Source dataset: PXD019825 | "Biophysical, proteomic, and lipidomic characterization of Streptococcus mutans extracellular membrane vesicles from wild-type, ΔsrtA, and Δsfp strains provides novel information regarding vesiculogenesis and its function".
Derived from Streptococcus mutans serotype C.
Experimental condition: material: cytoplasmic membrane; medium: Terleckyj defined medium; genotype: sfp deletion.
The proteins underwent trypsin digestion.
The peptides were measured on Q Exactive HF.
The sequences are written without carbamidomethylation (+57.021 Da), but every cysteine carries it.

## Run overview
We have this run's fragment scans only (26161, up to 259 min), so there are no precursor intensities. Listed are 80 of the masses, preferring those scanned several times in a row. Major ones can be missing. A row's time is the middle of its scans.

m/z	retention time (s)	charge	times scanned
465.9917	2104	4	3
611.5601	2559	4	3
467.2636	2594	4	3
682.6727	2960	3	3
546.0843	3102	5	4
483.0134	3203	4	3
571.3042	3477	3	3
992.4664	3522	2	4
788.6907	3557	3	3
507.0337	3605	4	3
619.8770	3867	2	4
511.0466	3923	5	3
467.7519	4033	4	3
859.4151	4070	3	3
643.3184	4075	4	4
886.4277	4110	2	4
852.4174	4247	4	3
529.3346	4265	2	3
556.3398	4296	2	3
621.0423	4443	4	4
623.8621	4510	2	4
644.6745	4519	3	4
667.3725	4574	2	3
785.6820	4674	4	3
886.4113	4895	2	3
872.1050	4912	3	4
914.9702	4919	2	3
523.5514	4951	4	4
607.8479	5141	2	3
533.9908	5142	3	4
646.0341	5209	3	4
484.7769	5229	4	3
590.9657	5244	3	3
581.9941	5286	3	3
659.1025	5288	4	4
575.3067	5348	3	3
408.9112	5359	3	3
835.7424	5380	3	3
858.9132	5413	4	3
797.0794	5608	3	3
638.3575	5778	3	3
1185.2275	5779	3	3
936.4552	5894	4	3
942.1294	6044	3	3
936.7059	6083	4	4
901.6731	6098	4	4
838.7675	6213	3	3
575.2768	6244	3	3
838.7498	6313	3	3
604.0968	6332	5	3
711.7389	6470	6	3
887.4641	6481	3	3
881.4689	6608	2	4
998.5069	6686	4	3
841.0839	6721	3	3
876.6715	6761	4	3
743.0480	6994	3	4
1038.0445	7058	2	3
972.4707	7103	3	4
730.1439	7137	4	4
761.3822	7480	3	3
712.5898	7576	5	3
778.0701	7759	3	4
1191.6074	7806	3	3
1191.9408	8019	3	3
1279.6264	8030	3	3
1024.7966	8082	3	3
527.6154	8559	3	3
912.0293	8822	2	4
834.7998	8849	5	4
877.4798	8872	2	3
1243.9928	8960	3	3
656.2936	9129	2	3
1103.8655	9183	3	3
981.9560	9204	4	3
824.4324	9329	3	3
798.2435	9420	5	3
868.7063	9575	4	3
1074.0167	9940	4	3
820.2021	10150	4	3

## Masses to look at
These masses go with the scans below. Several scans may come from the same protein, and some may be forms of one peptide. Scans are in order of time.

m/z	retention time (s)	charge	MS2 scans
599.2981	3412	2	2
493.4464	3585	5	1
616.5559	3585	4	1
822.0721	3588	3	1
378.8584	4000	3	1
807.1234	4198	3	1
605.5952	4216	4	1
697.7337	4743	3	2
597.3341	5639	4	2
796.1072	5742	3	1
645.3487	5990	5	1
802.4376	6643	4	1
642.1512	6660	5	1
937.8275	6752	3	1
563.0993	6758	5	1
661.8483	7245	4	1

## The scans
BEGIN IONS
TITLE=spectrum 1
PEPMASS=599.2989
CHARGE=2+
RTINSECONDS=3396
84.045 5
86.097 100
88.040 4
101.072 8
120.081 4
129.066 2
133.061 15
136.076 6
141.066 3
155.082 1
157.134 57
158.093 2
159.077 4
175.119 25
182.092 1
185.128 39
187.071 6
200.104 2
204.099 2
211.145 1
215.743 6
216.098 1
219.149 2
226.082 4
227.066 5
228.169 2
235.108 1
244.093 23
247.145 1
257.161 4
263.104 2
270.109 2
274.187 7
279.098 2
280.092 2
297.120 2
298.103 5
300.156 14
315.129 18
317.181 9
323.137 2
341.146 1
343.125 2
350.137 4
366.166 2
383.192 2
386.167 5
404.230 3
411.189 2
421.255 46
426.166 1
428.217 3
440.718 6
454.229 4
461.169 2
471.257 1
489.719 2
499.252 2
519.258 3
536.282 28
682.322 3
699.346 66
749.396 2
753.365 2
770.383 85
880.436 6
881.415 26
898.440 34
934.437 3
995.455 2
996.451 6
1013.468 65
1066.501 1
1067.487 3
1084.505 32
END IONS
Putative peptide: LADQAYDFVR - 99%
Protein: Small ribosomal subunit protein uS2 (rpsB, Q8DS11)
Interpreted peaks: 84.045 imm(Q-NH3); 86.097 imm(L/I); 88.040 imm(D); 101.072 imm(Q); 120.081 imm(F); 136.076 imm(Y); 157.134 a2; 158.093 y1-NH3; 159.077 int AD-CO; 175.119 y1; 185.128 b2; 187.071 int AD; 200.104 int QA; 216.098 int DQ-CO; 219.149 int FV-CO; 235.108 int AY; 244.093 int DQ; 247.145 int FV; 257.161 y2-NH3; 263.104 int DF; 274.187 y2; 279.098 int YD; 300.156 b3; 315.129 int ADQ; 350.137 int AYD; 386.167 int ADQA; 404.230 y3-NH3; 411.189 b4-NH3; 421.255 y3; 426.166 int YDF; 428.217 b4; 440.718 y7-H2O^2; 471.257 a5; 499.252 b5; 519.258 y4-NH3; 536.282 y4; 682.322 y5-NH3; 699.346 y5; 770.383 y6; 880.436 y7-H2O; 881.415 y7-NH3; 898.440 y7; 995.455 y8-H2O; 1013.468 y8; 1066.501 y9-H2O; 1067.487 y9-NH3; 1084.505 y9

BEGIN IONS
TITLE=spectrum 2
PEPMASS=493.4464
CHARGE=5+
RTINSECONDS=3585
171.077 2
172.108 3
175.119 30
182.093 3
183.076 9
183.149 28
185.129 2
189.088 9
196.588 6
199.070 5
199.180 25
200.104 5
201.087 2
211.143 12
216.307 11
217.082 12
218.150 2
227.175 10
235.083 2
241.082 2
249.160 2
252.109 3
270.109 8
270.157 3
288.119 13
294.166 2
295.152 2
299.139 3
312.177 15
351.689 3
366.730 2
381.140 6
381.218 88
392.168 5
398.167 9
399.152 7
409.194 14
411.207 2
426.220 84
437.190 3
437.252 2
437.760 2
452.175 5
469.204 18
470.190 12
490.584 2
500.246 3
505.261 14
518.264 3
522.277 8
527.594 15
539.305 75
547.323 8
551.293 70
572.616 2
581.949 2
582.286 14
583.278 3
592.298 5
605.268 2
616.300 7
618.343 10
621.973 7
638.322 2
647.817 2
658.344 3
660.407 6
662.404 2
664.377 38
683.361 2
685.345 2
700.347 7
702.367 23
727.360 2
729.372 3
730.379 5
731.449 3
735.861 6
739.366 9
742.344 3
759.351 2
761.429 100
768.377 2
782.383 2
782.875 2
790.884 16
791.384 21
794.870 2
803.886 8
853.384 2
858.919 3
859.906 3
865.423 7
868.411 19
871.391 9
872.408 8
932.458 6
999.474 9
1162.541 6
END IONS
Putative peptide: QASEAIKEEAERAGQYYINHR - 99%
Protein: Small ribosomal subunit protein uS2 (rpsB, Q8DS11)
Interpreted peaks: 172.108 a2; 175.119 y1; 182.093 b2-H2O; 183.076 b2-NH3; 185.129 int AI; 189.088 int SE-CO; 199.070 int SE-H2O; 200.104 b2; 201.087 int EA; 217.082 int SE; 252.109 int NH; 270.109 b3-NH3; 270.157 y4^2; 288.119 int ASE; 294.166 y2-H2O; 295.152 y2-NH3; 312.177 y2; 351.689 y5^2; 398.167 b4-H2O; 399.152 b4-NH3; 409.194 y3-NH3; 426.220 y3; 469.204 b5-H2O; 470.190 b5-NH3; 522.277 y4-NH3; 539.305 y4; 582.286 b6-H2O; 583.278 b6-NH3; 621.973 y15^3; 685.345 y5-NH3; 702.367 y5; 735.861 b14^2; 739.366 y12^2; 790.884 b15-H2O^2; 791.384 b15-NH3^2; 803.886 y13^2; 859.906 y14-NH3^2; 865.423 y6; 868.411 y14^2; 932.458 y15^2
Likely interfering peptide: ILPLGGYVR (2+), giving 227.175 b2; 437.252 y3; 551.293 y5; 664.377 y6; 761.429 y7

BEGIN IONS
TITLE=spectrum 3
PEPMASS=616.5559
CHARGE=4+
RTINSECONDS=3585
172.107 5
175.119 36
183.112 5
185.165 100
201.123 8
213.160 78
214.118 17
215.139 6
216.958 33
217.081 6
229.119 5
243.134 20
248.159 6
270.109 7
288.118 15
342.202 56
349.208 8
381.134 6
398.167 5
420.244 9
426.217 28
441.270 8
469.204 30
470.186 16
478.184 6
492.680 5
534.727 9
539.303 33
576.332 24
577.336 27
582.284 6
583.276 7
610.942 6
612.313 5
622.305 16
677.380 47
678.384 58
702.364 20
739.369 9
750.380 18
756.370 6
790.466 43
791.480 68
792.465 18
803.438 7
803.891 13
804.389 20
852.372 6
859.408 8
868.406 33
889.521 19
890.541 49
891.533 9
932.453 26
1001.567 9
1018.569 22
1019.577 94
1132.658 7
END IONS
The same neutral mass as scan 2, at another charge and at about the same time. Shared peaks include that scan's y1, y3, y4, y5, y12^2, y13^2, y14^2 and y15^2.
Putative peptide: QASEAIKEEAERAGQYYINHR - 90%
Protein: Small ribosomal subunit protein uS2 (rpsB, Q8DS11)
Interpreted peaks: 172.107 a2; 175.119 y1; 270.109 b3-NH3; 288.118 int ASE; 398.167 b4-H2O; 426.217 y3; 469.204 b5-H2O; 470.186 b5-NH3; 539.303 y4; 582.284 b6-H2O; 583.276 b6-NH3; 702.364 y5; 739.369 y12^2; 803.891 y13^2; 804.389 y13^2 isotope; 859.408 y14-H2O^2; 868.406 y14^2; 932.453 y15^2
Likely interfering peptide: VLEVITGVATTK (2+), giving 213.160 b2; 248.159 y2; 342.202 b3; 349.208 y3; 420.244 y4; 441.270 b4; 576.332 y6; 677.380 y7; 790.466 y8; 1018.569 y10

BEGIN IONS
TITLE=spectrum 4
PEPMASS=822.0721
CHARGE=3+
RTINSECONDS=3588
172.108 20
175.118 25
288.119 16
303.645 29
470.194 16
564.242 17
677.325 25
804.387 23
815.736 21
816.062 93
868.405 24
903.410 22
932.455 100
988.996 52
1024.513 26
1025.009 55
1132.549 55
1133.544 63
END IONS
Putative peptide: QASEAIKEEAERAGQYYINHR as its M+1 isotope - 85%
Protein: Small ribosomal subunit protein uS2 (rpsB, Q8DS11)
Interpreted peaks: 172.108 a2; 175.118 y1; 288.119 int ASE; 815.736 p-H2O^3; 816.062 p-NH3^3; 868.405 y14^2; 932.455 y15^2; 988.996 y16^2; 1024.513 y17^2; 1025.009 y17^2 isotope; 1132.549 y19^2

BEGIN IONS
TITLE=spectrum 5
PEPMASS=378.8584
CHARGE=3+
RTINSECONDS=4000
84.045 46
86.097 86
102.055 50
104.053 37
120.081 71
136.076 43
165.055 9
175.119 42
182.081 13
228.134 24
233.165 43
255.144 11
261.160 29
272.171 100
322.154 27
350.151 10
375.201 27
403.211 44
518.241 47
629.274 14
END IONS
Putative peptide: FLGGIEDMPR - 99%
Protein: Small ribosomal subunit protein uS2 (rpsB, Q8DS11)
Interpreted peaks: 84.045 imm(E-H2O); 86.097 imm(L/I); 102.055 imm(E); 104.053 imm(M); 120.081 imm(F); 175.119 y1; 228.134 int LGG; 233.165 a2; 255.144 y2-NH3; 261.160 b2; 272.171 y2; 375.201 b4; 403.211 y3; 518.241 y4; 629.274 y5-H2O

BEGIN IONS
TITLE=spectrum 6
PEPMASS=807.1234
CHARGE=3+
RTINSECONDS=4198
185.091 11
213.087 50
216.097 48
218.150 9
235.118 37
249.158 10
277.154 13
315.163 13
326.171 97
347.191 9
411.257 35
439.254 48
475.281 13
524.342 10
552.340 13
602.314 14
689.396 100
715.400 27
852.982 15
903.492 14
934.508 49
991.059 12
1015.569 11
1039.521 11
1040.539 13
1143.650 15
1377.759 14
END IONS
Putative peptide: IPDIIYIVDPHKEQIAVKEAK - 90%
Protein: Small ribosomal subunit protein uS2 (rpsB, Q8DS11)
Interpreted peaks: 185.091 int PD-CO; 213.087 int PD; 218.150 y2; 235.118 int PH; 249.158 int IY-CO; 277.154 int IY; 326.171 b3; 347.191 y3; 411.257 a4; 439.254 b4; 475.281 y4; 524.342 a5; 552.340 b5; 602.314 int PDIIY; 689.396 y12^2; 715.400 b6; 852.982 y15^2; 934.508 y16^2; 991.059 y17^2; 1015.569 y9; 1377.759 y12

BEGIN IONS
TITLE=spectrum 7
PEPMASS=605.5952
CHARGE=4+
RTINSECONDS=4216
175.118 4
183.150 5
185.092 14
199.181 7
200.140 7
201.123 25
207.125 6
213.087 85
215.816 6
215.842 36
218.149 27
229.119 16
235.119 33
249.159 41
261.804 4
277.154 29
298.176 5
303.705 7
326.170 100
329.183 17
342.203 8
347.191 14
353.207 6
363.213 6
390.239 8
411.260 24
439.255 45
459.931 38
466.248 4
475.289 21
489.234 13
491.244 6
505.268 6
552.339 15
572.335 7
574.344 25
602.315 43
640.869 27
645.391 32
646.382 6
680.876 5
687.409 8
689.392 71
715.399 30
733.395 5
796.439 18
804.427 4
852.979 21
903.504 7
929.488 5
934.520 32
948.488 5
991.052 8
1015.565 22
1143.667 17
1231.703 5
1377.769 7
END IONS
The same neutral mass as scan 6, at another charge and at about the same time. The peaks in common include scan 6's y3, y4, y9, y12, y12^2, y15^2, y16^2 and y17^2.
Putative peptide: IPDIIYIVDPHKEQIAVKEAK - 99%
Protein: Small ribosomal subunit protein uS2 (rpsB, Q8DS11)
Interpreted peaks: 183.150 a2; 185.092 int PD-CO; 200.140 y2-H2O; 201.123 y2-NH3; 207.125 int PH-CO; 213.087 int PD; 218.149 y2; 229.119 int DI; 235.119 int PH; 249.159 int IY-CO; 277.154 int IY; 298.176 a3; 326.170 b3; 329.183 y3-H2O; 342.203 int DII; 347.191 y3; 363.213 int PHK; 390.239 int IIY; 411.260 a4; 439.255 b4; 459.931 y12^3; 475.289 y4; 491.244 int YIVD; 552.339 b5; 572.335 y10^2; 574.344 y5; 602.315 int PDIIY; 640.869 y11^2; 645.391 y6; 680.876 y12-NH3^2; 689.392 y12^2; 715.399 b6; 733.395 int PHKEQI; 796.439 y14^2; 852.979 y15^2; 934.520 y16^2; 991.052 y17^2; 1015.565 y9; 1143.667 y10; 1377.769 y12

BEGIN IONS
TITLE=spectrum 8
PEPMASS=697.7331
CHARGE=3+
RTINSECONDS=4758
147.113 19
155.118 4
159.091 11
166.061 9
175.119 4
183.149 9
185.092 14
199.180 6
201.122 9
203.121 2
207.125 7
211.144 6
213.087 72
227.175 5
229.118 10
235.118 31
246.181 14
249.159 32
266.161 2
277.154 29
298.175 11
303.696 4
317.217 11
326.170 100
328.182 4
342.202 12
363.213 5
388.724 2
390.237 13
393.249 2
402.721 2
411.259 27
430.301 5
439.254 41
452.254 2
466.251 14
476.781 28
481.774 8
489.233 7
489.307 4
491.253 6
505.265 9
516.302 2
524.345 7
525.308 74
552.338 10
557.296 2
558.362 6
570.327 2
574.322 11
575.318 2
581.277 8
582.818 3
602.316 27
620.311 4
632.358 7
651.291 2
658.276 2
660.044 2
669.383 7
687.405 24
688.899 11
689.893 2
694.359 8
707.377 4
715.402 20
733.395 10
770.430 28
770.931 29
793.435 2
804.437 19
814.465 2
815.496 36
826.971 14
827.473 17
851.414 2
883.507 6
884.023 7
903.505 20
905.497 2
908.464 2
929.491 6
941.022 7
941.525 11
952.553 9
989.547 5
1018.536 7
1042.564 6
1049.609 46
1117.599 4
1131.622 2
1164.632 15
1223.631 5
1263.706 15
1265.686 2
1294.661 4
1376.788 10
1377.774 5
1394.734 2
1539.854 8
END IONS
Relative to scan 6, this peptide measures about 328.17 Da lighter. Shared peaks include scan 6's b3, b4, b5 and b6. Shifted by that mass, divided by the ion's charge: that scan's y4 to 147.113 (y1 here), y9 to 687.405 (y6 here), y12 to 1049.609 (y9 here), y12^2 to 525.308 (y9^2 here), y15^2 to 688.899 (y12^2 here).
Putative peptide: IPDIIYIVDPHKEQIAVK - 99%
Protein: Small ribosomal subunit protein uS2 (rpsB, Q8DS11)
Interpreted peaks: 147.113 y1; 183.149 a2; 185.092 int PD-CO; 199.180 int II-CO; 201.122 int DI-CO; 207.125 int PH-CO; 211.144 b2; 213.087 int PD; 227.175 int II; 229.118 int DI; 235.118 int PH; 246.181 y2; 249.159 int IY-CO; 266.161 int HK; 277.154 int IY; 298.175 a3; 317.217 y3; 326.170 b3; 342.202 int DII; 363.213 int PHK; 390.237 int IIY; 411.259 a4; 430.301 y4; 439.254 b4; 476.781 y8^2; 489.307 int IYIV; 491.253 int YIVD; 505.265 int DIIY; 516.302 y9-H2O^2; 524.345 a5; 525.308 y9^2; 552.338 b5; 558.362 y5; 582.818 y10^2; 602.316 int PDIIY; 620.311 int PHKEQ; 632.358 y11^2; 669.383 y6-H2O; 687.405 y6; 688.899 y12^2; 715.402 b6; 733.395 int PHKEQI; 770.430 y13^2; 770.931 y13^2 isotope; 815.496 y7; 826.971 y14^2; 827.473 y14^2 isotope; 883.507 y15^2; 941.022 y16^2; 941.525 y16^2 isotope; 952.553 y8; 989.547 y17^2; 1049.609 y9; 1164.632 y10; 1263.706 y11; 1376.788 y12; 1539.854 y13

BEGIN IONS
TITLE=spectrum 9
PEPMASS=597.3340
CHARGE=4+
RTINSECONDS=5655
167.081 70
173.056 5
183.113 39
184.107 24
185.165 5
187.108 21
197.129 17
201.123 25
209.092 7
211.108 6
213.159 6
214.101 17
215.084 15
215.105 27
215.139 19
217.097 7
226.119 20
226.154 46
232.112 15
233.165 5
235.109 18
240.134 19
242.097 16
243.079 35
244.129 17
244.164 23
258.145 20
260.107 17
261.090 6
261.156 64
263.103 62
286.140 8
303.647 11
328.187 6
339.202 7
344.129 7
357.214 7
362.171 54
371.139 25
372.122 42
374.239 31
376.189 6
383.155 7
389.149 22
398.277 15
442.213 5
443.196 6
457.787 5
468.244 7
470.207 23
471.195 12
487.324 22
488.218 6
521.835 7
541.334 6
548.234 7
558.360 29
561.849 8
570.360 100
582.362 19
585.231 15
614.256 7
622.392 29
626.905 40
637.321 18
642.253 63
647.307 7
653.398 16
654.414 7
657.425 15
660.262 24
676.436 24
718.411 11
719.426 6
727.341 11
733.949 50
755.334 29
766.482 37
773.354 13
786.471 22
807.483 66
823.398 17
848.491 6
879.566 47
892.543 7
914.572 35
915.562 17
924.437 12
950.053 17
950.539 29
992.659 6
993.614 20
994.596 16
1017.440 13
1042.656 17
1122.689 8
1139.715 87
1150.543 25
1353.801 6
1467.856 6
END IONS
Putative peptide: QMEVDGIFDVLPKKEVALLNK - 99%
Protein: Small ribosomal subunit protein uS2 (rpsB, Q8DS11)
Interpreted peaks: 173.056 int DG; 185.165 int VL-CO; 187.108 int VD-CO; 213.159 int VL; 215.105 int VD; 226.154 int PK; 232.112 a2; 235.109 int FD-CO; 240.134 int KE-H2O; 242.097 b2-H2O; 243.079 b2-NH3; 244.129 y2-NH3; 244.164 y4^2; 258.145 int KE; 260.107 b2; 261.090 int ME; 261.156 y2; 263.103 int FD; 286.140 int DGI; 328.187 int DVL; 357.214 y3-NH3; 362.171 int FDV; 371.139 b3-H2O; 372.122 b3-NH3; 374.239 y3; 376.189 int IFD; 389.149 b3; 457.787 y8^2; 470.207 b4-H2O; 471.195 b4-NH3; 487.324 y4; 488.218 b4; 521.835 y9^2; 541.334 y5-NH3; 558.360 y5; 561.849 y10-NH3^2; 570.360 y10^2; 582.362 int PKKEV; 585.231 b5-H2O; 626.905 y11^2; 642.253 b6-H2O; 653.398 int PKKEVA; 657.425 y6; 660.262 b6; 676.436 y12^2; 733.949 y13^2; 755.334 b7-H2O; 773.354 b7; 786.471 y7; 807.483 y14^2; 892.543 y16^2; 914.572 y8; 950.053 y17^2; 1017.440 b9-H2O; 1042.656 y9; 1122.689 y10-NH3; 1139.715 y10

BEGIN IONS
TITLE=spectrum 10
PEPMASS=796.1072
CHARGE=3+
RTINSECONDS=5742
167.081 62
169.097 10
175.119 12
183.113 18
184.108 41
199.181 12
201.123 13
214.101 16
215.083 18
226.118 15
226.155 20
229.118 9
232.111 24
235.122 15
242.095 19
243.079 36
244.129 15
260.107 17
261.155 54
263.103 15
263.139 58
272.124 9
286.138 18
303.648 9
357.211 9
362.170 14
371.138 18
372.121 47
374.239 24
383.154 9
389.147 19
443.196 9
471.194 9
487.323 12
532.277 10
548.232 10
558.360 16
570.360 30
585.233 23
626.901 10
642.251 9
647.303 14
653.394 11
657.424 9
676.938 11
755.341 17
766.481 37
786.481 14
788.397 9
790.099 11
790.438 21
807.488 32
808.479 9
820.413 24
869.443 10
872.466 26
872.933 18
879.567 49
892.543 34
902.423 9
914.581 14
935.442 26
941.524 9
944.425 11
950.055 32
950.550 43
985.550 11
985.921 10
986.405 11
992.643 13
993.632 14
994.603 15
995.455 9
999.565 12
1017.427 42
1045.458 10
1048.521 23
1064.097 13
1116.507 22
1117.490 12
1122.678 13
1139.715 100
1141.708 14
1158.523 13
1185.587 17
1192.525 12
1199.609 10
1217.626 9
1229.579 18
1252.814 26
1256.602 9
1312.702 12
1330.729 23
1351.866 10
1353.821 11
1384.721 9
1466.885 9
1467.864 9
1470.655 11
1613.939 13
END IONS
The same neutral mass as scan 9, in a different charge state. The peaks in common include that scan's y7, y8, y10, y10^2, y11^2, y14^2, y16^2 and y17^2.
Putative peptide: QMEVDGIFDVLPKKEVALLNK - 99%
Protein: Small ribosomal subunit protein uS2 (rpsB, Q8DS11)
Interpreted peaks: 201.123 int EV-CO; 226.155 int PK; 229.118 int EV; 232.111 a2; 242.095 b2-H2O; 243.079 b2-NH3; 244.129 y2-NH3; 260.107 b2; 261.155 y2; 263.103 int FD; 272.124 int VDG; 286.138 int DGI; 357.211 y3-NH3; 362.170 int FDV; 371.138 b3-H2O; 372.121 b3-NH3; 374.239 y3; 389.147 b3; 471.194 b4-NH3; 487.323 y4; 558.360 y5; 570.360 y10^2; 585.233 b5-H2O; 626.901 y11^2; 642.251 b6-H2O; 653.394 int PKKEVA; 657.424 y6; 755.341 b7-H2O; 786.481 y7; 790.099 p-H2O^3; 790.438 p-NH3^3; 807.488 y14^2; 892.543 y16^2; 902.423 b8-H2O; 914.581 y8; 941.524 y17-NH3^2; 950.055 y17^2; 950.550 y17^2 isotope; 999.565 y18^2; 1017.427 b9-H2O; 1064.097 y19^2; 1116.507 b10-H2O; 1117.490 b10-NH3; 1122.678 y10-NH3; 1139.715 y10; 1229.579 b11-H2O; 1252.814 y11; 1351.866 y12; 1466.885 y13; 1613.939 y14

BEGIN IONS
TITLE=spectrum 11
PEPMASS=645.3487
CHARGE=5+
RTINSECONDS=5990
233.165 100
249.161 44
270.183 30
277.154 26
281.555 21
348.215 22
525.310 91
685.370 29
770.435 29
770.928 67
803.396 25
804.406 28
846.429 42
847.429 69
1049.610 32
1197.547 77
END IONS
Against scan 8, this peptide measures about 1131.53 Da heavier. Recurring here: scan 8's y9, y9^2 and y13^2.
Putative peptide: FLGGIEDM(+15.99)PRIPDIIYIVDPHKEQIAVK - 60%
Protein: Small ribosomal subunit protein uS2 (rpsB, Q8DS11), if the peptide is right
Interpreted peaks: 233.165 a2; 525.310 y9^2; 770.435 y13^2; 1049.610 y9

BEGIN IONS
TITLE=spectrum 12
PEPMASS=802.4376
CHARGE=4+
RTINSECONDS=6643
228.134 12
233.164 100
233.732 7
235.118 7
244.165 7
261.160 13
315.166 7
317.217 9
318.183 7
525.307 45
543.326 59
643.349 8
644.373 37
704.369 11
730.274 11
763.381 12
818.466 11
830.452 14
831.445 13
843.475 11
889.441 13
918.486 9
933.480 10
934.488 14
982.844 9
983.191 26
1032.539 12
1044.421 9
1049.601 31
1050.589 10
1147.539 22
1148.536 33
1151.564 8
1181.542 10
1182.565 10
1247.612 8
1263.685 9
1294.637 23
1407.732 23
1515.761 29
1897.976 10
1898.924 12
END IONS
Compared with scan 8, the neutral mass is about 1115.54 Da heavier. Shared peaks include scan 8's y3, y9, y9^2 and y11.
Putative peptide: FLGGIEDMPRIPDIIYIVDPHKEQIAVK - 60%
Protein: Small ribosomal subunit protein uS2 (rpsB, Q8DS11), if the peptide is right
Interpreted peaks: 228.134 int LGG; 233.164 a2; 261.160 b2; 317.217 y3; 318.183 b3; 525.307 y9^2; 818.466 y14-NH3^2; 982.844 y26^3; 1049.601 y9; 1263.685 y11
Likely interfering peptide: SLNPECLDDIVDDSWTPAVTR (3+), giving 315.166 b3; 543.326 y5; 644.373 y6; 830.452 y7; 1044.421 b9; 1147.539 y10

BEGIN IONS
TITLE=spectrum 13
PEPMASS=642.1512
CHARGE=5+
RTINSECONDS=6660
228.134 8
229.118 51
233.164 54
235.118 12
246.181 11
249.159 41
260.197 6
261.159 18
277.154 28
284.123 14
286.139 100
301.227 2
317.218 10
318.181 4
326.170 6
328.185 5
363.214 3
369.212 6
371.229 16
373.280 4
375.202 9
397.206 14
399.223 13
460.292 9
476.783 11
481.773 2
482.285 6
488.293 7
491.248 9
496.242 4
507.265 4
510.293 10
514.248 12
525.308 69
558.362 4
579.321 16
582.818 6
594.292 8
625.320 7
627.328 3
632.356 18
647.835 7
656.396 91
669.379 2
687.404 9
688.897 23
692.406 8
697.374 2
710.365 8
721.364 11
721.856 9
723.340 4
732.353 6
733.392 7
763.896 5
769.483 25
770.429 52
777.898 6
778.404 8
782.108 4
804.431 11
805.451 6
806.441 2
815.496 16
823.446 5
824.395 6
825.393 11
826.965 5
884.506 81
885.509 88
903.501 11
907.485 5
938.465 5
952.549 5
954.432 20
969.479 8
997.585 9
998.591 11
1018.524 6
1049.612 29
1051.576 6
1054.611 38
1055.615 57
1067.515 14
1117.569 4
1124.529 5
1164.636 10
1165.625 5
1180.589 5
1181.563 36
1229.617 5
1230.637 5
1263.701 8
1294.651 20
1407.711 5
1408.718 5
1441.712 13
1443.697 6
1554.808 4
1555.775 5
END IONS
Against scan 8, the neutral mass is about 1115.54 Da heavier. The peaks in common include that scan's y9^2, y10, y10^2, y11, y11^2, y12^2, y13^2 and y14^2. Shifted by that mass: scan 8's b3 to 1441.712 (b13 here), b4 to 1554.808 (b14 here).
Putative peptide: FLGGIEDMPRIPDIIYIVDPHKEQIAVK - 99%
Protein: Small ribosomal subunit protein uS2 (rpsB, Q8DS11)
Interpreted peaks: 228.134 int LGG; 233.164 a2; 246.181 y2; 261.159 b2; 317.218 y3; 318.181 b3; 326.170 int IPD; 328.185 int IVD; 363.214 int PHK; 375.202 b4; 460.292 a5; 476.783 y8^2; 488.293 b5; 491.248 int YIVD; 525.308 y9^2; 558.362 y5; 579.321 int PRIPD; 582.818 y10^2; 632.356 y11^2; 687.404 y6; 688.897 y12^2; 692.406 int PRIPDI; 721.364 b13^2; 732.353 b7; 770.429 y13^2; 777.898 b14^2; 778.404 b14^2 isotope; 782.108 y20^3; 815.496 y7; 826.965 y14^2; 952.549 y8; 1049.612 y9; 1164.636 y10; 1229.617 b11; 1263.701 y11; 1441.712 b13; 1554.808 b14

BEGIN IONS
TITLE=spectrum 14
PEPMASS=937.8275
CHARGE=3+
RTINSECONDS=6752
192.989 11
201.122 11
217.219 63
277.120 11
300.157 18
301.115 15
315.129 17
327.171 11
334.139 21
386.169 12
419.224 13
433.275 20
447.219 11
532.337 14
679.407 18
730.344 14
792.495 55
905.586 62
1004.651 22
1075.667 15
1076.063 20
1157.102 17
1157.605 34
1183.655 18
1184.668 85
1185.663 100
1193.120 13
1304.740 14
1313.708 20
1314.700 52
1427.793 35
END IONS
Putative peptide: LADQAYDFVRDAAANDAVILFVGTKK - 90%
Protein: Small ribosomal subunit protein uS2 (rpsB, Q8DS11)
Interpreted peaks: 300.157 b3; 315.129 int ADQ; 433.275 y4; 532.337 y5; 679.407 y6; 792.495 y7; 905.586 y8; 1004.651 y9; 1075.667 y10; 1157.102 y21^2; 1157.605 y21^2 isotope; 1304.740 y12

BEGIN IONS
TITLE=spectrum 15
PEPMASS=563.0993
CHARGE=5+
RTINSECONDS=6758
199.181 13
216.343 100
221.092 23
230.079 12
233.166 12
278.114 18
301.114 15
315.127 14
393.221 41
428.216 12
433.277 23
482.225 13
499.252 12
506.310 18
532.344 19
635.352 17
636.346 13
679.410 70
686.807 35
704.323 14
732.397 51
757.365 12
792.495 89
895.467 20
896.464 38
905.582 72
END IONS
The same neutral mass as scan 14, at another charge and at about the same time. The peaks in common include that scan's y4, y5, y6, y7 and y8.
Putative peptide: LADQAYDFVRDAAANDAVILFVGTKK - 90%
Protein: Small ribosomal subunit protein uS2 (rpsB, Q8DS11)
Interpreted peaks: 301.114 int AND; 428.216 b4; 433.277 y4; 482.225 b5-NH3; 499.252 b5; 532.344 y5; 679.410 y6; 792.495 y7; 905.582 y8

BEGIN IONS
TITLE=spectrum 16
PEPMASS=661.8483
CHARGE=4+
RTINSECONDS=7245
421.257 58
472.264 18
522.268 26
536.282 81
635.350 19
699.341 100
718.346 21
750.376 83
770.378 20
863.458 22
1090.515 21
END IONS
Relative to scan 1, this peptide measures about 1446.78 Da heavier. Recurring here: that scan's y3, y4, y5 and y6.
Putative peptide: N(+0.98)GIHVIDLQQTVKLADQAYDFVR - 85%
Protein: Small ribosomal subunit protein uS2 (rpsB, Q8DS11)
Interpreted peaks: 421.257 y3; 522.268 b5; 536.282 y4; 635.350 b6; 699.341 y5; 750.376 b7; 770.378 y6; 863.458 b8

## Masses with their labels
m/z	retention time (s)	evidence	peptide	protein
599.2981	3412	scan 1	LADQAYDFVR	rpsB
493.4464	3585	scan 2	QASEAIKEEAERAGQYYINHR	rpsB
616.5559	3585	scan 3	QASEAIKEEAERAGQYYINHR	rpsB
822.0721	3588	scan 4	QASEAIKEEAERAGQYYINHR as its M+1 isotope	rpsB
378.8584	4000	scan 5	FLGGIEDMPR	rpsB
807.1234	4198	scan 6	IPDIIYIVDPHKEQIAVKEAK	rpsB
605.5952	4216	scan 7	IPDIIYIVDPHKEQIAVKEAK	rpsB
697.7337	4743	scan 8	IPDIIYIVDPHKEQIAVK	rpsB
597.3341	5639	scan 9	QMEVDGIFDVLPKKEVALLNK	rpsB
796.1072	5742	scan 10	QMEVDGIFDVLPKKEVALLNK	rpsB
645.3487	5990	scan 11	FLGGIEDM(+15.99)PRIPDIIYIVDPHKEQIAVK (uncertain)	rpsB, if the peptide is right
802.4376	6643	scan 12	FLGGIEDMPRIPDIIYIVDPHKEQIAVK (uncertain)	rpsB, if the peptide is right
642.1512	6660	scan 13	FLGGIEDMPRIPDIIYIVDPHKEQIAVK	rpsB
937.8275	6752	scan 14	LADQAYDFVRDAAANDAVILFVGTKK	rpsB
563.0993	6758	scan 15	LADQAYDFVRDAAANDAVILFVGTKK	rpsB
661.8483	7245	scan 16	N(+0.98)GIHVIDLQQTVKLADQAYDFVR	rpsB

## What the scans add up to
- Scans 1, 2, 3, 4, 5, 6, 7, 8, 9, 10, 13, 14, 15 and 16: 9 peptides of Small ribosomal subunit protein uS2 (rpsB, Q8DS11). These scans cover residues 36-95, 119-139 and 147-177 of its 261 residues. Scans 11 and 12 may belong here too.